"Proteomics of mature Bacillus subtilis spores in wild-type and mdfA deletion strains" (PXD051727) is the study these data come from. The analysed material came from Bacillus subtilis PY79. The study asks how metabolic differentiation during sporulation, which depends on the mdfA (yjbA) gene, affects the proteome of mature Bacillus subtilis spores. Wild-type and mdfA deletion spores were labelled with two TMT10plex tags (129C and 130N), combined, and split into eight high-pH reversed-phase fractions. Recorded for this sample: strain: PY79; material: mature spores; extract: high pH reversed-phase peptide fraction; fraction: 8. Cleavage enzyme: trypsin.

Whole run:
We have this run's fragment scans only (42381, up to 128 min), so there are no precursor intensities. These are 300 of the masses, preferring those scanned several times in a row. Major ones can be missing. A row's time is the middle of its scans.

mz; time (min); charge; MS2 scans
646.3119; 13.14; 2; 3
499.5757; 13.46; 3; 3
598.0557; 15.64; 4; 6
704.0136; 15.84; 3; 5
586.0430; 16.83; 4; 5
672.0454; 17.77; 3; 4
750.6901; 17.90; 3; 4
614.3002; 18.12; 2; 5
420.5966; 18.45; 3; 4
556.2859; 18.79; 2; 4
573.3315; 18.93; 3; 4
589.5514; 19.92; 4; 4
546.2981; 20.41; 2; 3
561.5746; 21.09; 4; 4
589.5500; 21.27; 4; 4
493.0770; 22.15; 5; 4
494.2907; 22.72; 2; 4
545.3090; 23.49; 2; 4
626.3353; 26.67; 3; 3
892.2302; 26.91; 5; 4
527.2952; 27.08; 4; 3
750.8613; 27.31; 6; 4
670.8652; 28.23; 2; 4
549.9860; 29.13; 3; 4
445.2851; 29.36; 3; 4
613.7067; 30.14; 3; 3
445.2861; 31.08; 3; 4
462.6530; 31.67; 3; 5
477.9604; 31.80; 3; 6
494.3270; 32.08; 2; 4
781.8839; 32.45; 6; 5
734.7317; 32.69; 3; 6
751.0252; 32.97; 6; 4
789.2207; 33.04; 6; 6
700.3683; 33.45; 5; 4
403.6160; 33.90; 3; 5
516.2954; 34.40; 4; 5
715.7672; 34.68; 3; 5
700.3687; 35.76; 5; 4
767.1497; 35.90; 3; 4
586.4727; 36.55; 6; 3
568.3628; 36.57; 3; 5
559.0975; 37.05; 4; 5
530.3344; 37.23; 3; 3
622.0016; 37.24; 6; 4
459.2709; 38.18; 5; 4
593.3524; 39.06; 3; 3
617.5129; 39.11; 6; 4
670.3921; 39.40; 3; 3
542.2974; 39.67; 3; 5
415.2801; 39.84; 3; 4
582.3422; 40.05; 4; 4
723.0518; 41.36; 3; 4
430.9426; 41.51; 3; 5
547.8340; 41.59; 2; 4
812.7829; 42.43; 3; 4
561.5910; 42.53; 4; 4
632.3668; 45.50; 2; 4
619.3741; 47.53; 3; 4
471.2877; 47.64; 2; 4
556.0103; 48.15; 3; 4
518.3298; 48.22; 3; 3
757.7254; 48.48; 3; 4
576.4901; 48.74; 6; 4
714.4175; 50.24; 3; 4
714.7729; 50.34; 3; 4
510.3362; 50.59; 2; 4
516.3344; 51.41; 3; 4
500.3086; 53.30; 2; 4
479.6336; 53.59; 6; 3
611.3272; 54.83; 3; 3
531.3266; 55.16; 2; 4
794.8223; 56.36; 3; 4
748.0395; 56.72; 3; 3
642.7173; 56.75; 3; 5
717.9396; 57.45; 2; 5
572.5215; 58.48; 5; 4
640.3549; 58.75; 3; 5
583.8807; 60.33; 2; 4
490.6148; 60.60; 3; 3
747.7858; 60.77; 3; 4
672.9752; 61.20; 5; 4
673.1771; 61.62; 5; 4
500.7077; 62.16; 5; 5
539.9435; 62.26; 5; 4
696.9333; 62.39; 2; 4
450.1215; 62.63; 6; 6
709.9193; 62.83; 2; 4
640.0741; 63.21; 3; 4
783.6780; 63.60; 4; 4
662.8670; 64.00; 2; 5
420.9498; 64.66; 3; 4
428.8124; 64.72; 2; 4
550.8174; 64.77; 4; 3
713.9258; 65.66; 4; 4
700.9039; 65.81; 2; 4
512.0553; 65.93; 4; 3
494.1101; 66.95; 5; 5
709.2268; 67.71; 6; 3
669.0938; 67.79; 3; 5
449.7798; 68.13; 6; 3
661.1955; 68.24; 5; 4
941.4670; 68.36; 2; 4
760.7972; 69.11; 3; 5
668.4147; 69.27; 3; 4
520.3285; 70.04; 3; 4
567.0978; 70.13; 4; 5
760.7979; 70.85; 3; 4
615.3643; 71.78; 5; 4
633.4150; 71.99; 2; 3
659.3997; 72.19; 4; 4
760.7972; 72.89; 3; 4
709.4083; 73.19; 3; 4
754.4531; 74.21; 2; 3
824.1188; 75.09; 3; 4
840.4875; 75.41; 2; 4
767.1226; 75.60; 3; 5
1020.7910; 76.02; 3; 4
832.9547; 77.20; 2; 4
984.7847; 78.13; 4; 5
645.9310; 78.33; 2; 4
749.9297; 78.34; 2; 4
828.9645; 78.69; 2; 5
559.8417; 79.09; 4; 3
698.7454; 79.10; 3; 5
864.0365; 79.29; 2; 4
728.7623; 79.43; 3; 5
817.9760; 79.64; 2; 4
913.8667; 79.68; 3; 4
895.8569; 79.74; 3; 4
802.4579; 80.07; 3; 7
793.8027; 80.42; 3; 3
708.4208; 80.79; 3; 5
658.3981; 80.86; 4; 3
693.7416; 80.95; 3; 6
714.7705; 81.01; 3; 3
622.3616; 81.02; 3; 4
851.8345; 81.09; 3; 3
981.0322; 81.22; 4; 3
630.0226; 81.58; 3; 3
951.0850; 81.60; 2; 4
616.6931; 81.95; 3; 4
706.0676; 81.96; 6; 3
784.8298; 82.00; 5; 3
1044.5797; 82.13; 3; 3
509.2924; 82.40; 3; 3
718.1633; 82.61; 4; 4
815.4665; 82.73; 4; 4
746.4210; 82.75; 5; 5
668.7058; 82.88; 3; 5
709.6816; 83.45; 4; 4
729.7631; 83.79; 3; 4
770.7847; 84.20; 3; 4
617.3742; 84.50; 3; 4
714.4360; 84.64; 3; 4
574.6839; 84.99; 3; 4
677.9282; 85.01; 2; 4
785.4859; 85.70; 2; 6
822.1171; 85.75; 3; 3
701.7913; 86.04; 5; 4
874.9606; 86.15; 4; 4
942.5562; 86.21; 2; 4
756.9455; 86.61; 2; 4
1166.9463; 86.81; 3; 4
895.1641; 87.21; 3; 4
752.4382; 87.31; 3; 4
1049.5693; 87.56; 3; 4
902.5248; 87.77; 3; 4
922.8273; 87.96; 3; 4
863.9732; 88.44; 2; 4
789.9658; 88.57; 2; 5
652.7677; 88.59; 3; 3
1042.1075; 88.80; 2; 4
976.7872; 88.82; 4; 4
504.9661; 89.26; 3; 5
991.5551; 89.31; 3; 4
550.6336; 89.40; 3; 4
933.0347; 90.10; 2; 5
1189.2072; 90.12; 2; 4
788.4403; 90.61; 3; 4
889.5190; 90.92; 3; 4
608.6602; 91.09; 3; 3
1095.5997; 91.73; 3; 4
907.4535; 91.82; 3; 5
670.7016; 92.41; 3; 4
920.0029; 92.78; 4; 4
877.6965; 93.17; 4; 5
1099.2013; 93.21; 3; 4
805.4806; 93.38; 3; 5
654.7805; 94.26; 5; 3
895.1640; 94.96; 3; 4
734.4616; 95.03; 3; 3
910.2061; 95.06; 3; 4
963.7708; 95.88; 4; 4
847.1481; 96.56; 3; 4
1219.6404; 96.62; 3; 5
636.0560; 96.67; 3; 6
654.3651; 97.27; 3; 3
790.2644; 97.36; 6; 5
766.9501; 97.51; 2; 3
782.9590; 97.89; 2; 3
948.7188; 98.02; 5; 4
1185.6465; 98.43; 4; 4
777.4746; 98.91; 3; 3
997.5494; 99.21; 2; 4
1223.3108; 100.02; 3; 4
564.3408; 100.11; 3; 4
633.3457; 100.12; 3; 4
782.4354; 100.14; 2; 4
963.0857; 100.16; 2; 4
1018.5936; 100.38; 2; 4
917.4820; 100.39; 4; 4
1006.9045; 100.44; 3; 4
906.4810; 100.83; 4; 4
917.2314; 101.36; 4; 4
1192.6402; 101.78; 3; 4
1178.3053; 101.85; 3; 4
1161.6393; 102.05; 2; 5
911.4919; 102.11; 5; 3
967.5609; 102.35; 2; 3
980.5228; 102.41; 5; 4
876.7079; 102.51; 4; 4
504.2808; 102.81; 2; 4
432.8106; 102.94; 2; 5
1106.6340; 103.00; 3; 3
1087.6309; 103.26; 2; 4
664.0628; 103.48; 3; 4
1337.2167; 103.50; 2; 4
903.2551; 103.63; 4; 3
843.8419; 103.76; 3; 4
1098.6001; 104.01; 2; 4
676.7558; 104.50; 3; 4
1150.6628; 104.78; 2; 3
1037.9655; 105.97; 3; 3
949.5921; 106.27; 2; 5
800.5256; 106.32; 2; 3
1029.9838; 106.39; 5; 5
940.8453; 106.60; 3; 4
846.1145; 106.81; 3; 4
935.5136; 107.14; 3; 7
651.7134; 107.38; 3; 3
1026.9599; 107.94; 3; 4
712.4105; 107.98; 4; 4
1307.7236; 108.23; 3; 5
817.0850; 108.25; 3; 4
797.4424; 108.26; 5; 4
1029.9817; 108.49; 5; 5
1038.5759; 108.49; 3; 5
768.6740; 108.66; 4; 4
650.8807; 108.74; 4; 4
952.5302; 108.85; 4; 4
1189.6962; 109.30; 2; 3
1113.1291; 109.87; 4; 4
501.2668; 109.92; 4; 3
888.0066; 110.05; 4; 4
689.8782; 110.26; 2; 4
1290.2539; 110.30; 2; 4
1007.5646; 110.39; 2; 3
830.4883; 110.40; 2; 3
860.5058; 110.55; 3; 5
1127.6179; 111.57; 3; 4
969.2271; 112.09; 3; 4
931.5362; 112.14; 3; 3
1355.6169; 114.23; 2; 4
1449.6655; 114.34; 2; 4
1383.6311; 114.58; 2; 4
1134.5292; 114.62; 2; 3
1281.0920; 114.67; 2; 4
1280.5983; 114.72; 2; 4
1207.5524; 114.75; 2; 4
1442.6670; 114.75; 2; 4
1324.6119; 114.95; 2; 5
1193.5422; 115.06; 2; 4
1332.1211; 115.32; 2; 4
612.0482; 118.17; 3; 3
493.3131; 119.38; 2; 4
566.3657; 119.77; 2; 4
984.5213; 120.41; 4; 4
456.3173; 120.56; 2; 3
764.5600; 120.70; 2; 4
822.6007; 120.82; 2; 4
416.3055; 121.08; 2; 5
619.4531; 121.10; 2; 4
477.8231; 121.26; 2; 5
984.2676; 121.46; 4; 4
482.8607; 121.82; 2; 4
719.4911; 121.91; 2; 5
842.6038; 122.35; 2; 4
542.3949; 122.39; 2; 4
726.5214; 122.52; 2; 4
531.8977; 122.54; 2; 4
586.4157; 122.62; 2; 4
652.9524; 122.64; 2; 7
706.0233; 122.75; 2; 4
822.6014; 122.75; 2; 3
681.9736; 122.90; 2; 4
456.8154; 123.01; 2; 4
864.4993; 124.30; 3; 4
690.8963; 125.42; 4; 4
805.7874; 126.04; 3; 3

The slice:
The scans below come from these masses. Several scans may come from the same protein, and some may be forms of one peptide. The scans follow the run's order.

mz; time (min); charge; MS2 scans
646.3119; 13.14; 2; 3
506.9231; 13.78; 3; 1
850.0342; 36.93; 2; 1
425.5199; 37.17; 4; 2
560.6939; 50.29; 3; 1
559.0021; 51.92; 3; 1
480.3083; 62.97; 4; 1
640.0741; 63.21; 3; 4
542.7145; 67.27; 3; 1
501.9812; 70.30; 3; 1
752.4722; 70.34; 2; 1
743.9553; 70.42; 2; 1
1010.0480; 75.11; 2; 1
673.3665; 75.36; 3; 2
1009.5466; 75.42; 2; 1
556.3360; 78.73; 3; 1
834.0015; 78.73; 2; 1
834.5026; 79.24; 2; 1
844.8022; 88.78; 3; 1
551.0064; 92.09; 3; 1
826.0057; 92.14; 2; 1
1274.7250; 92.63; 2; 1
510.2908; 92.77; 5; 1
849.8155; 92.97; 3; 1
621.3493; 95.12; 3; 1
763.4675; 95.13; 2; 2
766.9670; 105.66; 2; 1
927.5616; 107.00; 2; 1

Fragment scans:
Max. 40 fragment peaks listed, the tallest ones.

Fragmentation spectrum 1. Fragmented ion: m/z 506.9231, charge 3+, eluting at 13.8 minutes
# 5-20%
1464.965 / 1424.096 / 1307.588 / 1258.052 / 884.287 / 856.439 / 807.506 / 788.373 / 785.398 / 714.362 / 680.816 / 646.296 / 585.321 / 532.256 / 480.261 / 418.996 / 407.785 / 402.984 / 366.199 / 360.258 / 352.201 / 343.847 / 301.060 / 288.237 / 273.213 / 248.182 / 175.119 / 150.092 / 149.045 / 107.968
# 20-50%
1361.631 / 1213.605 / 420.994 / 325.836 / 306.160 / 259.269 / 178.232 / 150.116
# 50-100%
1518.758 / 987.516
Peak labels:
175.119 y1 +R
306.160 y2 +M
532.256 y4 +PE
646.296 y5 +N
788.373 y7 +AA
366.199 b4^2+
987.516 b7 +AAN
1213.605 b9 +PE
585.321 b3-NH3
714.362 b4-NH3
785.398 b5-NH3
856.439 b6-NH3
1518.758 p
Interpretation: [TMT6plex]-SREEAANPEMR
P(correct): 99%
Source protein: Uncharacterized membrane protein YuzA (yuzA, O32087)

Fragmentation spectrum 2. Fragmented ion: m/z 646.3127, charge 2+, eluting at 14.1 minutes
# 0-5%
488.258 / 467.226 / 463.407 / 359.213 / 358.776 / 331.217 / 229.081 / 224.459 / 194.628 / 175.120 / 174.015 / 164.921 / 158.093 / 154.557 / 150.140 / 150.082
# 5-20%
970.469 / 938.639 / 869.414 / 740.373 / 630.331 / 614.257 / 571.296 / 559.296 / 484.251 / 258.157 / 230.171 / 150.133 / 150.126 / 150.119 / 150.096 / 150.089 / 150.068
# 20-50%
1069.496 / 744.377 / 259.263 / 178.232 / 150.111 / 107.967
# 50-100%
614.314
Peak labels:
175.120 y1 +R
359.213 b1 +[TMT6plex]-E
488.258 b2 +E
559.296 b3 +A
630.331 b4 +A
744.377 b5 +N
970.469 b7 +PE
158.093 y1-NH3
258.157 y2-CH4SO
484.251 y4-CH4SO
740.373 y7-CH4SO
869.414 y8-CH4SO
331.217 a1
614.314 p-CH4SO^2+
230.171 whole tag
Interpretation: [TMT6plex]-EEAANPEM[Oxidation]R
P(correct): 99%
Source protein: Uncharacterized membrane protein YuzA (yuzA, O32087)

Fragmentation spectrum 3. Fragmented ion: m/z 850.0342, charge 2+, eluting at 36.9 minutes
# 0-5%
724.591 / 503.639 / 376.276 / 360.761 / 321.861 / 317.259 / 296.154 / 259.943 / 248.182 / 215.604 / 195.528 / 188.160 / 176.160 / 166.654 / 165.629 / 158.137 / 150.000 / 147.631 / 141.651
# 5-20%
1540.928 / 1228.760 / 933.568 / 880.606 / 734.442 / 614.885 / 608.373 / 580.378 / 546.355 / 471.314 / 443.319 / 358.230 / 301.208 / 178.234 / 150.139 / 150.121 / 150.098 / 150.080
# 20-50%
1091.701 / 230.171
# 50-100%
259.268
Peak labels:
376.276 y1 +K[TMT6plex]
880.606 y3 +FK[TMT6plex]
1091.701 y5 +PN
546.355 y5^2+
1228.760 y6 +H
614.885 y6^2+
301.208 b1 +[TMT6plex]-A
358.230 b2 +G
471.314 b3 +I
608.373 b4 +H
443.319 a3
580.378 a4
230.171 whole tag
Interpretation: [TMT6plex]-AGIHPNFK[TMT6plex]K[TMT6plex]
P(correct): 99%
Source protein: Large ribosomal subunit protein bL31 (rpmE, Q03223)

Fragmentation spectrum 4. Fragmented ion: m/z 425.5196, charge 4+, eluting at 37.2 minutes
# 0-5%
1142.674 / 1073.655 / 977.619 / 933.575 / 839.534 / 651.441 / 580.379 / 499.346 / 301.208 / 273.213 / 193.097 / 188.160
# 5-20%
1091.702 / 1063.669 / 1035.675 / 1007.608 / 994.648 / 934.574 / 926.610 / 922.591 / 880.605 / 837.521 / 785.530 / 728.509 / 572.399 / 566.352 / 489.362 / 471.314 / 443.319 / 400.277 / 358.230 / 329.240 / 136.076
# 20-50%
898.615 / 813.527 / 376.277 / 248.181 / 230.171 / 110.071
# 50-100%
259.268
The same neutral mass as scan 3, at another charge and at about the same time. Shared peaks include that scan's b1, b2, b3, y1, y3 and y5.
Peak labels:
376.277 y1 +K[TMT6plex]
880.605 y3 +FK[TMT6plex]
994.648 y4 +N
1091.702 y5 +P
301.208 b1 +[TMT6plex]-A
358.230 b2 +G
471.314 b3 +I
977.619 y4-NH3
273.213 a1
443.319 a3
110.071 immonium H
230.171 whole tag
Interpretation: [TMT6plex]-AGIHPNFK[TMT6plex]K[TMT6plex]
P(correct): 99%
Source protein: Large ribosomal subunit protein bL31 (rpmE, Q03223)

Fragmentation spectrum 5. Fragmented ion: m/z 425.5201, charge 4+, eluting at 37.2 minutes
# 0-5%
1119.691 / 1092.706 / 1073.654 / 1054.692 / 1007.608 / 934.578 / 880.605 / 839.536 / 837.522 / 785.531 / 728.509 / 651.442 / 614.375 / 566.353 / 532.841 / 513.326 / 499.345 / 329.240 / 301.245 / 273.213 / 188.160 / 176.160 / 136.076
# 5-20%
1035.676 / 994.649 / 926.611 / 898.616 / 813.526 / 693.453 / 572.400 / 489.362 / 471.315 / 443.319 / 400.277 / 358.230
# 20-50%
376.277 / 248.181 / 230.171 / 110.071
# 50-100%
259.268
Same precursor as scan 4 and at about the same time. Recurring here: that scan's b2, b3, y1, y3 and y4.
Peak labels:
376.277 y1 +K[TMT6plex]
880.605 y3 +FK[TMT6plex]
994.649 y4 +N
358.230 b2 +[TMT6plex]-AG
471.315 b3 +I
273.213 a1
443.319 a3
110.071 immonium H
230.171 whole tag
Interpretation: [TMT6plex]-AGIHPNFK[TMT6plex]K[TMT6plex]
P(correct): 98%
Source protein: Large ribosomal subunit protein bL31 (rpmE, Q03223)

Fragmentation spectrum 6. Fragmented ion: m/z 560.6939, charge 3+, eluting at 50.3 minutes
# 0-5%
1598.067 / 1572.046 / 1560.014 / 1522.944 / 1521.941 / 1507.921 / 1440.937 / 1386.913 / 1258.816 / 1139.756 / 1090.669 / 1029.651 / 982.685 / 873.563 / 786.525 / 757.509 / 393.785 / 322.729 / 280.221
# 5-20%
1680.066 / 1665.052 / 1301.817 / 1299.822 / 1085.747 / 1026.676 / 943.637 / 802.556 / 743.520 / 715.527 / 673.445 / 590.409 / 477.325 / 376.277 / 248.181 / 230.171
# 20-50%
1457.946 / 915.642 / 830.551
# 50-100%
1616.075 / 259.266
Peak labels:
376.277 y1 +K[TMT6plex]
477.325 y2 +T
590.409 y3 +I
322.729 b2^2+ +[TMT6plex]-K[TMT6plex]G
743.520 b3 +V
830.551 b4 +S
943.637 b5 +I
1090.669 b6 +M[Oxidation]
673.445 y4-CH4SO
873.563 y6-CH4SO
1029.651 y8-CH4SO
1026.676 b6-CH4SO
1139.756 b7-CH4SO
715.527 a3
802.556 a4
915.642 a5
1680.066 p
230.171 whole tag
Interpretation: [TMT6plex]-K[TMT6plex]GVSIM[Oxidation]ITK[TMT6plex]
P(correct): 99%
Source protein: 4-diphosphocytidyl-2-C-methyl-D-erythritol kinase (ispE, P37550)

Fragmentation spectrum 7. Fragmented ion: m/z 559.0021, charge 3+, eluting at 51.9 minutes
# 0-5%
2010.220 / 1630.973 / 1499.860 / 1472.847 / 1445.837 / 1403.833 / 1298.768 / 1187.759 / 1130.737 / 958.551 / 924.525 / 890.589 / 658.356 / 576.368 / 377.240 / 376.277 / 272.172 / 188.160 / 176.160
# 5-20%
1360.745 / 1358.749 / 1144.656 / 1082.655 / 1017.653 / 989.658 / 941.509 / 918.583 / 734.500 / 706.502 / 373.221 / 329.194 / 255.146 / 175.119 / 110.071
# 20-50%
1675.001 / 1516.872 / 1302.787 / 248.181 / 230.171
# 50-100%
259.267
Peak labels:
175.119 y1 +R
272.172 y2 +P
373.221 y3 +T
658.356 y6 +LGD
941.509 y9 +PSV
1298.768 y10 +K[TMT6plex]
377.240 b1 +[TMT6plex]-F
734.500 b2 +K[TMT6plex]
918.583 b4 +PS
1017.653 b5 +V
1130.737 b6 +L
1187.759 b7 +G
1302.787 b8 +D
1403.833 b9 +T
255.146 y2-NH3
706.502 a2
890.589 a4
989.658 a5
1675.001 p
230.171 whole tag
Interpretation: [TMT6plex]-FK[TMT6plex]PSVLGDTPR
P(correct): 99%
Source protein: Uncharacterized protein YwcH (ywcH, P39606)

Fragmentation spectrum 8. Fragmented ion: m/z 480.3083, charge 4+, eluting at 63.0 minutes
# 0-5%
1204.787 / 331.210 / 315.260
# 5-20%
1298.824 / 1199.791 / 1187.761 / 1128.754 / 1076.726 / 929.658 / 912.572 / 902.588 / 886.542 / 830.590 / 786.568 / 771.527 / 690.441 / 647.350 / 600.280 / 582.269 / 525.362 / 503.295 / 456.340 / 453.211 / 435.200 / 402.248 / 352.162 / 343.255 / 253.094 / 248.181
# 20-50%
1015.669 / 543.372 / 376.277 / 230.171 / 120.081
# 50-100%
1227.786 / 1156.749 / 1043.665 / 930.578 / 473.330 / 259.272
Peak labels:
376.277 y1 +K[TMT6plex]
473.330 y2 +P
930.578 b5
1043.665 b6 +I
1156.749 b7 +L
1227.786 b8 +A
1298.824 b9 +A
912.572 b5-H2O
902.588 a5
1015.669 a6
1128.754 a7
1199.791 a8
120.081 immonium F
230.171 whole tag
Interpretation: [TMT6plex]-GK[TMT6plex]QGTILAAFPK[TMT6plex]
P(correct): 99%
Source protein: Large ribosomal subunit protein uL24 (rplX, P0CI78)
Probably co-isolated: [TMT6plex]-LISFTGSTAVGR (3+), giving y3 331.210, y4 402.248, b2 456.340, y5 503.295, b3 543.372, y7 647.350, b4 690.441

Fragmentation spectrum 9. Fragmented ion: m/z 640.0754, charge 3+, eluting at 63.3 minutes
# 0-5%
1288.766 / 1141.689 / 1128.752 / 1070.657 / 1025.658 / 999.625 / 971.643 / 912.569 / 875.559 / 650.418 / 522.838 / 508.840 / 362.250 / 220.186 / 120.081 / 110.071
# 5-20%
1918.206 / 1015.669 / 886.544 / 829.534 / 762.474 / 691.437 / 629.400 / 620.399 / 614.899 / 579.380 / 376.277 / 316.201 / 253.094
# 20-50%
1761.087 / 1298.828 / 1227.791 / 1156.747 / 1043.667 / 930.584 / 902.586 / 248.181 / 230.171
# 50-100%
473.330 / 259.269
Same neutral mass as scan 8, at another charge and at about the same time. Recurring here: scan 8's b5, b6, b7, b8, b9, y1 and y2.
Peak labels:
376.277 y1 +K[TMT6plex]
473.330 y2 +P
620.399 y3 +F
691.437 y4 +A
762.474 y5 +A
875.559 y6 +L
829.534 b4
930.584 b5 +T
1043.667 b6 +I
1156.747 b7 +L
1227.791 b8 +A
1298.828 b9 +A
912.569 b5-H2O
1025.658 b6-H2O
902.586 a5
1015.669 a6
1128.752 a7
1918.206 p
120.081 immonium F
230.171 whole tag
Interpretation: [TMT6plex]-GK[TMT6plex]QGTILAAFPK[TMT6plex]
P(correct): 99%
Source protein: Large ribosomal subunit protein uL24 (rplX, P0CI78)

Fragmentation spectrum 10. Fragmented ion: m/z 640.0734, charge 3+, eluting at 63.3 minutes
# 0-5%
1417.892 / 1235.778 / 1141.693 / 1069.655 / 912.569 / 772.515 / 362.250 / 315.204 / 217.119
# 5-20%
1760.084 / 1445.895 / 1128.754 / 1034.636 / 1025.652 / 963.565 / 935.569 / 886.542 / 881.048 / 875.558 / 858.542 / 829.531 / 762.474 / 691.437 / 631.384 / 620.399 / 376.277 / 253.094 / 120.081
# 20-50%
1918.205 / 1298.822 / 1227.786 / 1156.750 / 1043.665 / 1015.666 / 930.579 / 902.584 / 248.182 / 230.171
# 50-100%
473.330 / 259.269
Same neutral mass as scan 8, in a different charge state and at about the same time. The peaks in common include scan 8's b5, b6, b7, b8, b9, y1 and y2.
Peak labels:
376.277 y1 +K[TMT6plex]
473.330 y2 +P
620.399 y3 +F
691.437 y4 +A
762.474 y5 +A
875.558 y6 +L
772.515 b3 +[TMT6plex]-GK[TMT6plex]Q
829.531 b4 +G
930.579 b5 +T
1043.665 b6 +I
1156.750 b7 +L
1227.786 b8 +A
1298.822 b9 +A
1445.895 b10 +F
912.569 b5-H2O
1025.652 b6-H2O
902.584 a5
1015.666 a6
1128.754 a7
1417.892 a10
1918.205 p
120.081 immonium F
230.171 whole tag
Interpretation: [TMT6plex]-GK[TMT6plex]QGTILAAFPK[TMT6plex]
P(correct): 99%
Source protein: Large ribosomal subunit protein uL24 (rplX, P0CI78)

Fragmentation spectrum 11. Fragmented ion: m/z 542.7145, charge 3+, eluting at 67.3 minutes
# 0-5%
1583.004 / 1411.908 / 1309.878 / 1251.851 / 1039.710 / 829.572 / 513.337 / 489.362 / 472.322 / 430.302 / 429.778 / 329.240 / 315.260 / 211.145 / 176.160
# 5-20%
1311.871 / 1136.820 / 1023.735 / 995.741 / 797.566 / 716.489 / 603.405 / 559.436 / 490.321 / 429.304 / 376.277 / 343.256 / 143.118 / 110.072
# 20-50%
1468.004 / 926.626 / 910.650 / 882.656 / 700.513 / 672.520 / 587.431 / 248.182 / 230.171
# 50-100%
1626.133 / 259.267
Peak labels:
376.277 y1 +K[TMT6plex]
490.321 y2 +N
603.405 y3 +L
716.489 y4 +I
829.572 y5 +L
926.626 y6 +P
1039.710 y7 +I
587.431 b1 +[TMT6plex]-K[TMT6plex]
700.513 b2 +I
797.566 b3 +P
910.650 b4 +L
1023.735 b5 +I
1136.820 b6 +L
559.436 a1
672.520 a2
882.656 a4
995.741 a5
1626.133 p
211.145 int. IP
230.171 whole tag
Interpretation: [TMT6plex]-K[TMT6plex]IPLILNK[TMT6plex]
P(correct): 99%
Source protein: Transcriptional regulator MtlR (mtlR, P96574)

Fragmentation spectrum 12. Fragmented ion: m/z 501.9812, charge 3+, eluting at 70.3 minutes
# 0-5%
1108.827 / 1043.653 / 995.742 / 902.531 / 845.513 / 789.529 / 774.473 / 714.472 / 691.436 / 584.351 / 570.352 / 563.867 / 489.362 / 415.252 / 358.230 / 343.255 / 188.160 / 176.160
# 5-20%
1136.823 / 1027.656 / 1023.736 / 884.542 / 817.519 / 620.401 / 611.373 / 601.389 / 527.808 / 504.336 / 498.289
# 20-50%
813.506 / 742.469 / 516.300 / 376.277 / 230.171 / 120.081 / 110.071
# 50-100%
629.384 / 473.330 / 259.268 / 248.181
Compared with scan 10, the neutral mass is about 414.28 Da lighter. Shared peaks include that scan's y1, y2, y3 and y4. Shifted by that mass: that scan's b3 to 358.230 (b1 here), b4 to 415.252 (b2 here), b5 to 516.300 (b3 here), b6 to 629.384 (b4 here), b7 to 742.469 (b5 here).
Peak labels:
376.277 y1 +K[TMT6plex]
473.330 y2 +P
620.401 y3 +F
691.436 y4 +A
358.230 b1 +[TMT6plex]-Q
415.252 b2 +G
516.300 b3 +T
629.384 b4 +I
742.469 b5 +L
813.506 b6 +A
884.542 b7 +A
498.289 b3-H2O
611.373 b4-H2O
601.389 a4
714.472 a5
120.081 immonium F
230.171 whole tag
Interpretation: [TMT6plex]-QGTILAAFPK[TMT6plex]
P(correct): 99%
Source protein: Large ribosomal subunit protein uL24 (rplX, P0CI78)

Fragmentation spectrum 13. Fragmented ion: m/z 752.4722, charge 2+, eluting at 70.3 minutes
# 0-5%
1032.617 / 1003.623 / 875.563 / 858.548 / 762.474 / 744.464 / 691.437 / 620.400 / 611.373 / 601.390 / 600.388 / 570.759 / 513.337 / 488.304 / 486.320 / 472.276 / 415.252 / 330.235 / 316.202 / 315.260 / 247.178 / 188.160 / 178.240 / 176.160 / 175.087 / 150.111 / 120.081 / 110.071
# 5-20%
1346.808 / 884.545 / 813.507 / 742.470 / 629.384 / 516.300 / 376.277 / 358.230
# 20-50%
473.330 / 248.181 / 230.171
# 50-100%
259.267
The same neutral mass as scan 12, in a different charge state and at about the same time. The peaks in common include scan 12's b4, b5, b6, b7, y1, y2, y3 and y4.
Peak labels:
376.277 y1 +K[TMT6plex]
473.330 y2 +P
620.400 y3 +F
691.437 y4 +A
762.474 y5 +A
875.563 y6 +L
358.230 b1 +[TMT6plex]-Q
415.252 b2 +G
516.300 b3 +T
629.384 b4 +I
742.470 b5 +L
813.507 b6 +A
884.545 b7 +A
611.373 b4-H2O
330.235 a1
488.304 a3
601.390 a4
120.081 immonium F
230.171 whole tag
Interpretation: [TMT6plex]-QGTILAAFPK[TMT6plex]
P(correct): 99%
Source protein: Large ribosomal subunit protein uL24 (rplX, P0CI78)

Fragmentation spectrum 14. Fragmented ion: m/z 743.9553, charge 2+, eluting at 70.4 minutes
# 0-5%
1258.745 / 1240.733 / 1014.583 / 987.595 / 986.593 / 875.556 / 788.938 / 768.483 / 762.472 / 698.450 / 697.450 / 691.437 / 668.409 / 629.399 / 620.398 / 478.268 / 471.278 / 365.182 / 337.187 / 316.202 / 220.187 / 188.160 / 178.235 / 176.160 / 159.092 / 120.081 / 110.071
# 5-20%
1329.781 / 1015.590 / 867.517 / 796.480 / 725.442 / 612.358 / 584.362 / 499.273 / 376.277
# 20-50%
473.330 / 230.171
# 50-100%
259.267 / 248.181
Against scan 12, the neutral mass is about 17.03 Da lighter. The peaks in common include scan 12's y1, y2, y3 and y4. Moved by the same mass: that scan's b3 to 499.273, b4 to 612.358, b5 to 725.442, b6 to 796.480, b7 to 867.517.
Peak labels:
376.277 y1 +K[TMT6plex]
473.330 y2 +P
620.398 y3 +F
691.437 y4 +A
762.472 y5 +A
875.556 y6 +L
499.273 b3 +[TMT6plex]-Q[Ammonia-loss]GT
612.358 b4 +I
725.442 b5 +L
796.480 b6 +A
867.517 b7 +A
1014.583 b8 +F
471.278 a3
584.362 a4
697.450 a5
768.483 a6
986.593 a8
120.081 immonium F
230.171 whole tag
Interpretation: [TMT6plex]-Q[Ammonia-loss]GTILAAFPK[TMT6plex]
P(correct): 70%
Source protein: Large ribosomal subunit protein uL24 (rplX, P0CI78), if the peptide is right

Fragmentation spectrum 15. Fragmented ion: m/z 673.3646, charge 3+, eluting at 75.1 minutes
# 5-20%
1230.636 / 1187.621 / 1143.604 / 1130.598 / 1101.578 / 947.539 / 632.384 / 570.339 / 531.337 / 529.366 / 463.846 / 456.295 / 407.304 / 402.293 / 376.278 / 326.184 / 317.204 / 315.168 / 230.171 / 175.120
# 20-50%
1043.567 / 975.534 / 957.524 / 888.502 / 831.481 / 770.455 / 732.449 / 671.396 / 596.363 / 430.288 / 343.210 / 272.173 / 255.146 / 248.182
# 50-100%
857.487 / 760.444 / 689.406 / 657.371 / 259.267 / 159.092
Peak labels:
175.120 y1 +R
272.173 y2 +P
343.210 y3 +A
456.295 y4 +L
570.339 y5 +N
657.371 y6 +S
770.455 y7 +L
857.487 y8 +S
1043.567 y9 +W
1130.598 y10 +S
1187.621 y11 +G
317.204 b1 +[TMT6plex]-S
430.288 b2 +I
531.337 b3 +T
632.384 b4 +T
689.406 b5 +G
760.444 b6 +A
831.481 b7 +A
888.502 b8 +G
975.534 b9 +S
255.146 y2-NH3
326.184 y3-NH3
671.396 b5-H2O
957.524 b9-H2O
1143.604 b10-H2O
1230.636 b11-H2O
402.293 a2
732.449 a6
947.539 a9
315.168 int. LSN
159.092 immonium W
230.171 whole tag
Interpretation: [TMT6plex]-SITTGAAGSWSLSNLAPR
P(correct): 99%
Source protein: Uncharacterized oxidoreductase YkwC (ykwC, O34948)

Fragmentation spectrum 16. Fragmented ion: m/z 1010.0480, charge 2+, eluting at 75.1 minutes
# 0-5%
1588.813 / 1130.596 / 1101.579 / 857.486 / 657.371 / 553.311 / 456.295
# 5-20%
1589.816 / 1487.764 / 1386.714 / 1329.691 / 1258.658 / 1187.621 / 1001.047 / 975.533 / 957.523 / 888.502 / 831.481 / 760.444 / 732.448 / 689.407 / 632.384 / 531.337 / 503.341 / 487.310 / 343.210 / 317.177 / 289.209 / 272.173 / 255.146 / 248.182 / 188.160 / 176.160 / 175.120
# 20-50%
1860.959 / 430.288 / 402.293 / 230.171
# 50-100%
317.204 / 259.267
Peak labels:
175.120 y1 +R
272.173 y2 +P
343.210 y3 +A
456.295 y4 +L
657.371 y6 +SN
857.486 y8 +SL
1130.596 y10 +SW
1187.621 y11 +G
1258.658 y12 +A
1329.691 y13 +A
1386.714 y14 +G
1487.764 y15 +T
1588.813 y16 +T
317.204 b1 +[TMT6plex]-S
430.288 b2 +I
531.337 b3 +T
632.384 b4 +T
689.407 b5 +G
760.444 b6 +A
831.481 b7 +A
888.502 b8 +G
975.533 b9 +S
255.146 y2-NH3
553.311 y5-NH3
957.523 b9-H2O
289.209 a1
402.293 a2
503.341 a3
732.448 a6
1001.047 p-NH3^2+
230.171 whole tag
1589.816 y16 M+1
Interpretation: [TMT6plex]-SITTGAAGSWSLSNLAPR as its M+1 isotope
P(correct): 99%
Source protein: Uncharacterized oxidoreductase YkwC (ykwC, O34948)

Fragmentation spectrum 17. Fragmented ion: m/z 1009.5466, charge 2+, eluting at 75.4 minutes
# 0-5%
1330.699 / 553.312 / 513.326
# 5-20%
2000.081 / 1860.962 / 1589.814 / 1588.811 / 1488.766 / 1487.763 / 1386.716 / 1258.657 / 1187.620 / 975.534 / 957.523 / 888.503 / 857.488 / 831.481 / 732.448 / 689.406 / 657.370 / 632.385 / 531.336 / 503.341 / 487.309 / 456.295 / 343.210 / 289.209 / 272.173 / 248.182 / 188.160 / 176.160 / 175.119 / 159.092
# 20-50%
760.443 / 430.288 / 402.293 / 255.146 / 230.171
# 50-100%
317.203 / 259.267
The same neutral mass as scan 15, in a different charge state and at about the same time. Recurring here: scan 15's b9, y1, y2, y3, y4, y6, y8 and y11.
Peak labels:
175.119 y1 +R
272.173 y2 +P
343.210 y3 +A
456.295 y4 +L
657.370 y6 +SN
857.488 y8 +SL
1187.620 y11 +GSW
1258.657 y12 +A
1386.716 y14 +GA
1487.763 y15 +T
1588.811 y16 +T
317.203 b1 +[TMT6plex]-S
430.288 b2 +I
531.336 b3 +T
632.385 b4 +T
689.406 b5 +G
760.443 b6 +A
831.481 b7 +A
888.503 b8 +G
975.534 b9 +S
255.146 y2-NH3
553.312 y5-NH3
513.326 b3-H2O
957.523 b9-H2O
289.209 a1
402.293 a2
503.341 a3
732.448 a6
159.092 immonium W
230.171 whole tag
1488.766 y15 M+1
1589.814 y16 M+1
Interpretation: [TMT6plex]-SITTGAAGSWSLSNLAPR
P(correct): 99%
Source protein: Uncharacterized oxidoreductase YkwC (ykwC, O34948)

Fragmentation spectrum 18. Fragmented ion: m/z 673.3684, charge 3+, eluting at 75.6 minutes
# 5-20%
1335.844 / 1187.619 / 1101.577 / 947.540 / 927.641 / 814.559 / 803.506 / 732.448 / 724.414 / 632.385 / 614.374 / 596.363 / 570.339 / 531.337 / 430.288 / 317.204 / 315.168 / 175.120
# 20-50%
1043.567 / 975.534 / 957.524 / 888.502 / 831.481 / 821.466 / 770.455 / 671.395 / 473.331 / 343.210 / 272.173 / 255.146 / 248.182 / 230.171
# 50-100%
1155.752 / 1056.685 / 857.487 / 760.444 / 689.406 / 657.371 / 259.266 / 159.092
The same neutral mass as scan 17, at another charge and at about the same time. Shared peaks include that scan's b8, b9, y1, y2, y3, y6, y8 and y11.
Peak labels:
175.120 y1 +R
272.173 y2 +P
343.210 y3 +A
570.339 y5 +NL
657.371 y6 +S
770.455 y7 +L
857.487 y8 +S
1043.567 y9 +W
1187.619 y11 +GS
317.204 b1 +[TMT6plex]-S
430.288 b2 +I
531.337 b3 +T
632.385 b4 +T
689.406 b5 +G
760.444 b6 +A
831.481 b7 +A
888.502 b8 +G
975.534 b9 +S
255.146 y2-NH3
614.374 b4-H2O
671.395 b5-H2O
957.524 b9-H2O
732.448 a6
947.540 a9
315.168 int. LSN
159.092 immonium W
230.171 whole tag
Interpretation: [TMT6plex]-SITTGAAGSWSLSNLAPR
P(correct): 99%
Source protein: Uncharacterized oxidoreductase YkwC (ykwC, O34948)

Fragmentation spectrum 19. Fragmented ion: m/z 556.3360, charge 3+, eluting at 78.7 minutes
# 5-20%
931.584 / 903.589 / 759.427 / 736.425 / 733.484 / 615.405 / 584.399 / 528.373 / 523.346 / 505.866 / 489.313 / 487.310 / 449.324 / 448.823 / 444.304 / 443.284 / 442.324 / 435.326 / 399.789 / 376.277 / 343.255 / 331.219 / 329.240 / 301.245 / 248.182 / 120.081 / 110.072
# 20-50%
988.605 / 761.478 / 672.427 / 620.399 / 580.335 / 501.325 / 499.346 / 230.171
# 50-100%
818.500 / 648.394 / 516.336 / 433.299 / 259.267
Peak labels:
376.277 y1 +K[TMT6plex]
433.299 y2 +G
580.335 y3 +M[Oxidation]
736.425 y5 +GV
331.219 b1 +[TMT6plex]-T
444.304 b2 +I
501.325 b3 +G
648.394 b4 +F
761.478 b5 +I
818.500 b6 +G
931.584 b7 +L
988.605 b8 +G
516.336 y3-CH4SO
615.405 y4-CH4SO
672.427 y5-CH4SO
620.399 a4
733.484 a5
903.589 a7
120.081 immonium F
230.171 whole tag
Interpretation: [TMT6plex]-TIGFIGLGVM[Oxidation]GK[TMT6plex]
P(correct): 99%
Source protein: Uncharacterized oxidoreductase YkwC (ykwC, O34948)

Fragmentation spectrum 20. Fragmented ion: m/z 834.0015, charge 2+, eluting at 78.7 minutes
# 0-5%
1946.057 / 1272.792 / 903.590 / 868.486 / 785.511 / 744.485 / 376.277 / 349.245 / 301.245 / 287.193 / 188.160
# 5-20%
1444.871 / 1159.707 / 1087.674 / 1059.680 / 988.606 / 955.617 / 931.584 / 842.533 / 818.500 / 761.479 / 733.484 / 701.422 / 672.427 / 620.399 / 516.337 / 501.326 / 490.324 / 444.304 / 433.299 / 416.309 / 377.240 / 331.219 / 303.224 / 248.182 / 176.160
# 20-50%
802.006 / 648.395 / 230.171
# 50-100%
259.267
The same neutral mass as scan 19, at another charge and at about the same time. The peaks in common include that scan's b3, b4, b5, b6, b7, b8, y1 and y2.
Peak labels:
376.277 y1 +K[TMT6plex]
433.299 y2 +G
331.219 b1 +[TMT6plex]-T
444.304 b2 +I
501.326 b3 +G
648.395 b4 +F
761.479 b5 +I
818.500 b6 +G
931.584 b7 +L
988.606 b8 +G
1087.674 b9 +V
516.337 y3-CH4SO
672.427 y5-CH4SO
785.511 y6-CH4SO
842.533 y7-CH4SO
955.617 y8-CH4SO
1159.707 y10-CH4SO
1272.792 y11-CH4SO
303.224 a1
416.309 a2
620.399 a4
733.484 a5
903.590 a7
1059.680 a9
802.006 p-CH4SO^2+
230.171 whole tag
Interpretation: [TMT6plex]-TIGFIGLGVM[Oxidation]GK[TMT6plex]
P(correct): 99%
Source protein: Uncharacterized oxidoreductase YkwC (ykwC, O34948)

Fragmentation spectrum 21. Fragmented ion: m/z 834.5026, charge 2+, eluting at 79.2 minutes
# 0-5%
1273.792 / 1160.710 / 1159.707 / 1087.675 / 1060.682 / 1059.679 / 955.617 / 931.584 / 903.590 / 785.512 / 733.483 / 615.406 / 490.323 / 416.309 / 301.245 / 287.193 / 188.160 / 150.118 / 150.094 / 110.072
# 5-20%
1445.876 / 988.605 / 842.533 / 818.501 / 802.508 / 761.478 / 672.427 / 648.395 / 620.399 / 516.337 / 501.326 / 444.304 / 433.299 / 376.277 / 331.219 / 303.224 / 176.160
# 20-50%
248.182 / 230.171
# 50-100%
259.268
Peak labels:
376.277 y1 +K[TMT6plex]
433.299 y2 +G
331.219 b1 +[TMT6plex]-T
444.304 b2 +I
501.326 b3 +G
648.395 b4 +F
761.478 b5 +I
818.501 b6 +G
931.584 b7 +L
988.605 b8 +G
1087.675 b9 +V
516.337 y3-CH4SO
615.406 y4-CH4SO
672.427 y5-CH4SO
785.512 y6-CH4SO
842.533 y7-CH4SO
955.617 y8-CH4SO
1159.707 y10-CH4SO
303.224 a1
416.309 a2
620.399 a4
733.483 a5
903.590 a7
1059.679 a9
230.171 whole tag
1060.682 a9 M+1
1160.710 y10-CH4SO M+1
Interpretation: [TMT6plex]-TIGFIGLGVM[Oxidation]GK[TMT6plex] as its M+1 isotope
P(correct): 99%
Source protein: Uncharacterized oxidoreductase YkwC (ykwC, O34948)

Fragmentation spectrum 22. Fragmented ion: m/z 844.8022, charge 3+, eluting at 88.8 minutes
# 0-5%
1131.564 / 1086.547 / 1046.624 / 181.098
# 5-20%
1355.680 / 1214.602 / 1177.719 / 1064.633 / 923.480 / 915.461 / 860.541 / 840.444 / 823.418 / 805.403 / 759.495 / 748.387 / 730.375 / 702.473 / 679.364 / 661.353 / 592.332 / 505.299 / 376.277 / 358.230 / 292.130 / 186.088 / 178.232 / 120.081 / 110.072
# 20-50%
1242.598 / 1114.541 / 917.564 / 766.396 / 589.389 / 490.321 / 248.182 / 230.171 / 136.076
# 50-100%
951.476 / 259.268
Peak labels:
376.277 y1 +K[TMT6plex]
490.321 y2 +N
589.389 y3 +V
702.473 y4 +L
759.495 y5 +G
860.541 y6 +T
917.564 y7 +G
1064.633 y8 +F
1177.719 y9 +I
358.230 b2 +[TMT6plex]-GA
505.299 b3 +F
592.332 b4 +S
679.364 b5 +S
766.396 b6 +S
823.418 b7 +G
951.476 b8 +Q
1114.541 b9 +Y
1242.598 b10 +Q
1355.680 b11 +I
1046.624 y8-H2O
661.353 b5-H2O
748.387 b6-H2O
805.403 b7-H2O
923.480 a8
1086.547 a9
1214.602 a10
186.088 int. GQ
292.130 int. QY
120.081 immonium F
136.076 immonium Y
230.171 whole tag
Interpretation: [TMT6plex]-GAFSSSGQYQIIFGTGLVNK[TMT6plex]
P(correct): 99%
Source protein: PTS system sucrose-specific EIIBC component (sacP, P05306)

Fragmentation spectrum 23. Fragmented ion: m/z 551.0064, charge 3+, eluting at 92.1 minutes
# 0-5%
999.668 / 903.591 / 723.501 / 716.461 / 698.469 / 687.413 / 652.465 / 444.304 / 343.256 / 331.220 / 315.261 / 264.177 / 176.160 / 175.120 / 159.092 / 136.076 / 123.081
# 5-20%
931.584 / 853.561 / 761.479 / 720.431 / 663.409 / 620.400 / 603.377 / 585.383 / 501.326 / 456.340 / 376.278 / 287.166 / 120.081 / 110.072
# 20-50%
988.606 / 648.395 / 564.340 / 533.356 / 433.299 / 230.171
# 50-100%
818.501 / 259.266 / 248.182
Compared with scan 19, this peptide measures about 15.99 Da lighter. The peaks in common include scan 19's b3, b4, b5, b6, b7, b8, y1 and y2. Moved by the same mass: scan 19's y3 to 564.340, y5 to 720.431.
Peak labels:
376.278 y1 +K[TMT6plex]
433.299 y2 +G
564.340 y3 +M
663.409 y4 +V
720.431 y5 +G
331.220 b1 +[TMT6plex]-T
444.304 b2 +I
501.326 b3 +G
648.395 b4 +F
761.479 b5 +I
818.501 b6 +G
931.584 b7 +L
988.606 b8 +G
620.400 a4
903.591 a7
120.081 immonium F
230.171 whole tag
Interpretation: [TMT6plex]-TIGFIGLGVMGK[TMT6plex]
P(correct): 99%
Source protein: Uncharacterized oxidoreductase YkwC (ykwC, O34948)

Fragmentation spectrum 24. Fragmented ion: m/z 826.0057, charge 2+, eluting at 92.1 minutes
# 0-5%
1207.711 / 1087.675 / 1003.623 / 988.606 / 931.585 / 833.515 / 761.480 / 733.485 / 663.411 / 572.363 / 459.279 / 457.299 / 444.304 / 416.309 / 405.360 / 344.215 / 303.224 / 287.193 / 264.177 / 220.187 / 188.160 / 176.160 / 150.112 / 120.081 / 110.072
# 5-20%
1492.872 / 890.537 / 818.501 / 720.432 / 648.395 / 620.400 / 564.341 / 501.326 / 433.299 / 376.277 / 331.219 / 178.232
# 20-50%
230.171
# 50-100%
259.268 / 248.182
Same neutral mass as scan 23, in a different charge state and at about the same time. Recurring here: scan 23's b6, b7, b8, y1, y2, y3, y4 and y5.
Peak labels:
376.277 y1 +K[TMT6plex]
433.299 y2 +G
564.341 y3 +M
663.411 y4 +V
720.432 y5 +G
833.515 y6 +L
890.537 y7 +G
1003.623 y8 +I
1207.711 y10 +GF
331.219 b1 +[TMT6plex]-T
444.304 b2 +I
501.326 b3 +G
648.395 b4 +F
761.480 b5 +I
818.501 b6 +G
931.585 b7 +L
988.606 b8 +G
1087.675 b9 +V
303.224 a1
416.309 a2
620.400 a4
733.485 a5
120.081 immonium F
230.171 whole tag
Interpretation: [TMT6plex]-TIGFIGLGVMGK[TMT6plex]
P(correct): 99%
Source protein: Uncharacterized oxidoreductase YkwC (ykwC, O34948)

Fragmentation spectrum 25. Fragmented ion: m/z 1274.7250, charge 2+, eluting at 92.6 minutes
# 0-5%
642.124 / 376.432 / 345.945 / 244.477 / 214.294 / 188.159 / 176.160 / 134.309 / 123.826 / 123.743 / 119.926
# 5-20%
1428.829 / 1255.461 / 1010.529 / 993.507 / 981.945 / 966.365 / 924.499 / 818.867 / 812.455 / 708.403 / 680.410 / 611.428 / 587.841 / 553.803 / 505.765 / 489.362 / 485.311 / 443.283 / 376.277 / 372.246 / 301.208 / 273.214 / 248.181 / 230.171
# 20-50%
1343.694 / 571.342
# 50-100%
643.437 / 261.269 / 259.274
Peak labels:
376.277 y1 +K[TMT6plex]
489.362 y2 +L
643.437 y4 +PG
301.208 b1 +[TMT6plex]-A
372.246 b2 +A
443.283 b3 +A
571.342 b4 +Q
708.403 b5 +H
1010.529 b8 +SQS
1343.694 b11 +LYG
993.507 b8-NH3
273.214 a1
680.410 a5
230.171 whole tag
Interpretation: [TMT6plex]-AAAQHSQSLYGLFTSIPGLK[TMT6plex] as its M+1 isotope
P(correct): 99%
Source protein: Acetoin:2,6-dichlorophenolindophenol oxidoreductase subunit beta (acoB, O34591)

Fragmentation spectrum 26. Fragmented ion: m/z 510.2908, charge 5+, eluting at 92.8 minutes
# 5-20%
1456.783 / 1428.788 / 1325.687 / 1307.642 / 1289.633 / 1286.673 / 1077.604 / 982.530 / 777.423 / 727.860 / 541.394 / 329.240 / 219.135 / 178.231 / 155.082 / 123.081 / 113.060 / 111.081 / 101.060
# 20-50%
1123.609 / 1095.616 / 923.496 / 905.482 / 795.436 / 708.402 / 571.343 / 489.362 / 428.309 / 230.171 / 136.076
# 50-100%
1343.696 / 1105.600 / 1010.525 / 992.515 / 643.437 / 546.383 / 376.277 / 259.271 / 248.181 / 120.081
Peak labels:
376.277 y1 +K[TMT6plex]
489.362 y2 +L
546.383 y3 +G
643.437 y4 +P
571.343 b4
708.402 b5 +H
795.436 b6 +S
923.496 b7 +Q
1010.525 b8 +S
1123.609 b9 +L
1286.673 b10 +Y
1343.696 b11 +G
1456.783 b12 +L
777.423 b6-H2O
905.482 b7-H2O
992.515 b8-H2O
1105.600 b9-H2O
1325.687 b11-H2O
982.530 a8
1095.616 a9
1428.788 a12
155.082 int. PG
120.081 immonium F
136.076 immonium Y
230.171 whole tag
Interpretation: [TMT6plex]-AAAQHSQSLYGLFTSIPGLK[TMT6plex]
P(correct): 99%
Source protein: Acetoin:2,6-dichlorophenolindophenol oxidoreductase subunit beta (acoB, O34591)

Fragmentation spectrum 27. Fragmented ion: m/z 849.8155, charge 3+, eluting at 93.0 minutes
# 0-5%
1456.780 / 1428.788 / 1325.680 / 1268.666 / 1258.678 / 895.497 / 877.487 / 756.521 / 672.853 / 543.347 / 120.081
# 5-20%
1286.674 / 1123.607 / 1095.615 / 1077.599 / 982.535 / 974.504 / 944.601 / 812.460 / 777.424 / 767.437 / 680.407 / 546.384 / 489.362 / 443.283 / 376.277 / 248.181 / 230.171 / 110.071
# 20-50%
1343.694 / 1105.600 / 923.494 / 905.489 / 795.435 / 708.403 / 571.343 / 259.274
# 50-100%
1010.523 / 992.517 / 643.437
Same neutral mass as scan 26, in a different charge state and at about the same time. Shared peaks include scan 26's b9, b10, b11, b12, y1, y2, y3 and y4.
Peak labels:
376.277 y1 +K[TMT6plex]
489.362 y2 +L
546.384 y3 +G
643.437 y4 +P
756.521 y5 +I
944.601 y7 +TS
443.283 b3 +[TMT6plex]-AAA
571.343 b4 +Q
708.403 b5 +H
795.435 b6 +S
923.494 b7 +Q
1010.523 b8 +S
1123.607 b9 +L
1286.674 b10 +Y
1343.694 b11 +G
1456.780 b12 +L
777.424 b6-H2O
905.489 b7-H2O
992.517 b8-H2O
1105.600 b9-H2O
1268.666 b10-H2O
1325.680 b11-H2O
543.347 a4
680.407 a5
767.437 a6
895.497 a7
982.535 a8
1095.615 a9
1258.678 a10
1428.788 a12
110.071 immonium H
120.081 immonium F
230.171 whole tag
Interpretation: [TMT6plex]-AAAQHSQSLYGLFTSIPGLK[TMT6plex]
P(correct): 99%
Source protein: Acetoin:2,6-dichlorophenolindophenol oxidoreductase subunit beta (acoB, O34591)

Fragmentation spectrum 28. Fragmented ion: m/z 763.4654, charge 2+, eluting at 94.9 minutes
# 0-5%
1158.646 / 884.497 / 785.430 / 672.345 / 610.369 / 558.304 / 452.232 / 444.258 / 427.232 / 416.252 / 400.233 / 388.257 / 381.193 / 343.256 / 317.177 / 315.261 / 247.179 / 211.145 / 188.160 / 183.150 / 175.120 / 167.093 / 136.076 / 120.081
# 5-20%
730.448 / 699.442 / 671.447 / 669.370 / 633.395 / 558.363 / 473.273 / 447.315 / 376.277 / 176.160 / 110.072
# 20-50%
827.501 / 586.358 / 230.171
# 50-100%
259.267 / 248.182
Peak labels:
376.277 y1 +K[TMT6plex]
447.315 y2 +A
633.395 y3 +W
730.448 y4 +P
827.501 y5 +P
416.252 b1 +[TMT6plex]-W
473.273 b2 +G
586.358 b3 +L
699.442 b4 +I
388.257 a1
558.363 a3
671.447 a4
381.193 int. PPW
452.232 int. PPWA
230.171 whole tag
Interpretation: [TMT6plex]-WGLIPPWAK[TMT6plex]
P(correct): 99%
Source protein: Abasic site processing protein YoaM (yoaM, O34906) (or a close relative)

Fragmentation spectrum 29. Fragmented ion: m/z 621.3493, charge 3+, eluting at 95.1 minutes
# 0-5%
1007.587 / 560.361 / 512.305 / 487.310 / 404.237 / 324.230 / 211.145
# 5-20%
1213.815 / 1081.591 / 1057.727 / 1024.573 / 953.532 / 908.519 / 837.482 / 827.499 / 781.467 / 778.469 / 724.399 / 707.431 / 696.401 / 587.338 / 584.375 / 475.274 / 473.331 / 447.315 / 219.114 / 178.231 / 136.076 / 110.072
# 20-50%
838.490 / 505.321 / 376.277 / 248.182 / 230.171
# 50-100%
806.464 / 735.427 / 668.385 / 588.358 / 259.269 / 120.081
Peak labels:
376.277 y1 +K[TMT6plex]
505.321 y2 +E
668.385 y3 +Y
781.467 y4 +L
838.490 y5 +G
404.237 b2 +[TMT6plex]-SS
475.274 b3 +A
588.358 b4 +L
735.427 b5 +F
806.464 b6 +A
953.532 b7 +F
1024.573 b8 +A
1081.591 b9 +G
487.310 y2-H2O
560.361 a4
707.431 a5
778.469 a6
219.114 int. FA
120.081 immonium F
136.076 immonium Y
230.171 whole tag
Interpretation: [TMT6plex]-SSALFAFAGLYEK[TMT6plex]
P(correct): 90%
Source protein: Abasic site processing protein YoaM (yoaM, O34906)

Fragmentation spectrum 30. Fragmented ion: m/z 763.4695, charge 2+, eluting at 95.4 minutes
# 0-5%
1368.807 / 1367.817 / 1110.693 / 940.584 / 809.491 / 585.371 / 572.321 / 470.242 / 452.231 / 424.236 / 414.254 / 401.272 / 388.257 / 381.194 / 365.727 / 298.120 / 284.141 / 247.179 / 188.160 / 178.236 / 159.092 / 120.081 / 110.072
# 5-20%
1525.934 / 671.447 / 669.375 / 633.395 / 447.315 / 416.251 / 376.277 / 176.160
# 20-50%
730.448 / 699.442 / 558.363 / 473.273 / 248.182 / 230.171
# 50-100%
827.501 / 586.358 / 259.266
Same precursor as scan 28. Shared peaks include that scan's b2, b3, b4, y1, y2, y3, y4 and y5.
Peak labels:
376.277 y1 +K[TMT6plex]
447.315 y2 +A
633.395 y3 +W
730.448 y4 +P
365.727 y4^2+
827.501 y5 +P
414.254 y5^2+
940.584 y6 +I
1110.693 y8 +GL
416.251 b1 +[TMT6plex]-W
473.273 b2 +G
586.358 b3 +L
699.442 b4 +I
388.257 a1
558.363 a3
671.447 a4
1525.934 p
284.141 int. PW
381.194 int. PPW
452.231 int. PPWA
159.092 immonium W
230.171 whole tag
Interpretation: [TMT6plex]-WGLIPPWAK[TMT6plex]
P(correct): 99%
Source protein: Abasic site processing protein YoaM (yoaM, O34906) (or a close relative)

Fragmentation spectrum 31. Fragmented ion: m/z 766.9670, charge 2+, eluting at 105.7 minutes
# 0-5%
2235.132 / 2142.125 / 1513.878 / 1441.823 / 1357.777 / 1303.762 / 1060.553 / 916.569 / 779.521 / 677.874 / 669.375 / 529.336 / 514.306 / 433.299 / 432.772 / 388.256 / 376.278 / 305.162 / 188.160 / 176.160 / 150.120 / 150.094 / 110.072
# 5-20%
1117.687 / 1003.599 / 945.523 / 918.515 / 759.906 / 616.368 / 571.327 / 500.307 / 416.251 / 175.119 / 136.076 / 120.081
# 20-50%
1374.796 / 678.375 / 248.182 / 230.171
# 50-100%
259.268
Peak labels:
175.119 y1 +R
916.569 y8
1003.599 y9 +S
416.251 b1 +[TMT6plex]-W
529.336 b2 +I
616.368 b3 +S
388.256 a1
120.081 immonium F
230.171 whole tag
Interpretation: [TMT6plex]-WISPFGLTLIR as its M+1 isotope
P(correct): 70%
Source protein: Transcriptional regulator MtlR (mtlR, P96574), if the peptide is right

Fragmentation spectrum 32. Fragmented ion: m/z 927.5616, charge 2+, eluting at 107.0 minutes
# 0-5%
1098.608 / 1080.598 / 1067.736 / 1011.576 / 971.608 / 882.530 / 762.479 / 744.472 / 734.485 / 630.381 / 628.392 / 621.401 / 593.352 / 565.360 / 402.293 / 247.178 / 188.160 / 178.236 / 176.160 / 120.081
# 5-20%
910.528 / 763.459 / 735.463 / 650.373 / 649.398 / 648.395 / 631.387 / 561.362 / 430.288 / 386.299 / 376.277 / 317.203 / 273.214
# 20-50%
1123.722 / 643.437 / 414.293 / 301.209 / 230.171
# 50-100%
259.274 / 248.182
Compared with scan 26, this peptide measures about 693.31 Da lighter. Shared peaks include that scan's y1 and y4. Moved by the same mass: scan 26's b10 to 593.352 (b3 here), b11 to 650.373 (b4 here), b12 to 763.459 (b5 here).
Peak labels:
376.277 y1 +K[TMT6plex]
643.437 y4 +PGL
631.387 y10^2+
317.203 b1 +[TMT6plex]-S
430.288 b2 +L
593.352 b3 +Y
650.373 b4 +G
763.459 b5 +L
910.528 b6 +F
1011.576 b7 +T
1098.608 b8 +S
1080.598 b8-H2O
402.293 a2
565.360 a3
735.463 a5
882.530 a6
120.081 immonium F
230.171 whole tag
Interpretation: [TMT6plex]-SLYGLFTSIPGLK[TMT6plex]
P(correct): 99%
Source protein: Acetoin:2,6-dichlorophenolindophenol oxidoreductase subunit beta (acoB, O34591)

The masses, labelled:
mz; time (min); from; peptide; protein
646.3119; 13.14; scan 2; [TMT6plex]-EEAANPEM[Oxidation]R; yuzA
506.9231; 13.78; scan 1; [TMT6plex]-SREEAANPEMR; yuzA
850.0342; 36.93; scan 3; [TMT6plex]-AGIHPNFK[TMT6plex]K[TMT6plex]; rpmE
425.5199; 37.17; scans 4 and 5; [TMT6plex]-AGIHPNFK[TMT6plex]K[TMT6plex]; rpmE
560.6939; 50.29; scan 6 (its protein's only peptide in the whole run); [TMT6plex]-K[TMT6plex]GVSIM[Oxidation]ITK[TMT6plex]; ispE (rests on one peptide)
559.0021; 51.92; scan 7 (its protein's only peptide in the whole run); [TMT6plex]-FK[TMT6plex]PSVLGDTPR; ywcH (rests on one peptide)
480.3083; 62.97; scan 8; [TMT6plex]-GK[TMT6plex]QGTILAAFPK[TMT6plex]; rplX
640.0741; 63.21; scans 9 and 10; [TMT6plex]-GK[TMT6plex]QGTILAAFPK[TMT6plex]; rplX
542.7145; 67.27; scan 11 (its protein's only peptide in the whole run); [TMT6plex]-K[TMT6plex]IPLILNK[TMT6plex]; mtlR (rests on one peptide)
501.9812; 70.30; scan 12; [TMT6plex]-QGTILAAFPK[TMT6plex]; rplX
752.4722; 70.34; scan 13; [TMT6plex]-QGTILAAFPK[TMT6plex]; rplX
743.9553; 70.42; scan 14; [TMT6plex]-Q[Ammonia-loss]GTILAAFPK[TMT6plex] (uncertain); rplX, if the peptide is right
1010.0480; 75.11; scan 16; [TMT6plex]-SITTGAAGSWSLSNLAPR as its M+1 isotope; ykwC
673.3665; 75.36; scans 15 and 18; [TMT6plex]-SITTGAAGSWSLSNLAPR; ykwC
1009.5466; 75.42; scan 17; [TMT6plex]-SITTGAAGSWSLSNLAPR; ykwC
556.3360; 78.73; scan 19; [TMT6plex]-TIGFIGLGVM[Oxidation]GK[TMT6plex]; ykwC
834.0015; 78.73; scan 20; [TMT6plex]-TIGFIGLGVM[Oxidation]GK[TMT6plex]; ykwC
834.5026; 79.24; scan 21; [TMT6plex]-TIGFIGLGVM[Oxidation]GK[TMT6plex] as its M+1 isotope; ykwC
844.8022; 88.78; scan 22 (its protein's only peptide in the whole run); [TMT6plex]-GAFSSSGQYQIIFGTGLVNK[TMT6plex]; sacP (rests on one peptide)
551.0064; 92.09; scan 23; [TMT6plex]-TIGFIGLGVMGK[TMT6plex]; ykwC
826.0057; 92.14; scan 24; [TMT6plex]-TIGFIGLGVMGK[TMT6plex]; ykwC
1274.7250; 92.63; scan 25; [TMT6plex]-AAAQHSQSLYGLFTSIPGLK[TMT6plex] as its M+1 isotope; acoB
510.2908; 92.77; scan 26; [TMT6plex]-AAAQHSQSLYGLFTSIPGLK[TMT6plex]; acoB
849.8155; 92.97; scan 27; [TMT6plex]-AAAQHSQSLYGLFTSIPGLK[TMT6plex]; acoB
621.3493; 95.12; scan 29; [TMT6plex]-SSALFAFAGLYEK[TMT6plex]; yoaM
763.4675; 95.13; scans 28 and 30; [TMT6plex]-WGLIPPWAK[TMT6plex]; yoaM (or a close relative)
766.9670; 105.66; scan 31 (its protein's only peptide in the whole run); [TMT6plex]-WISPFGLTLIR as its M+1 isotope (uncertain); mtlR, if the peptide is right (rests on one peptide)
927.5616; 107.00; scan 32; [TMT6plex]-SLYGLFTSIPGLK[TMT6plex]; acoB

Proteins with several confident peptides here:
- Scans 1 and 2: 2 peptides of Uncharacterized membrane protein YuzA (yuzA, O32087). These scans cover residues 68-78 of its 78 residues.
- Scans 8, 9, 10, 12 and 13: 2 peptides of Large ribosomal subunit protein uL24 (rplX, P0CI78). These scans cover residues 18-29 of its 103 residues. Scan 14 may belong here too.
- Scans 15, 16, 17, 18, 19, 20, 21, 23 and 24: 2 peptides of Uncharacterized oxidoreductase YkwC (ykwC, O34948). These scans cover residues 4-15 and 206-223 of its 288 residues.
- Scans 25, 26, 27 and 32: 2 peptides of Acetoin:2,6-dichlorophenolindophenol oxidoreductase subunit beta (acoB, O34591). These scans cover residues 138-157 of its 342 residues.
- Scans 28, 29 and 30: 2 peptides of Abasic site processing protein YoaM (yoaM, O34906). These scans cover residues 58-66 and 124-136 of its 227 residues. 1 of the peptides could also come from a close relative.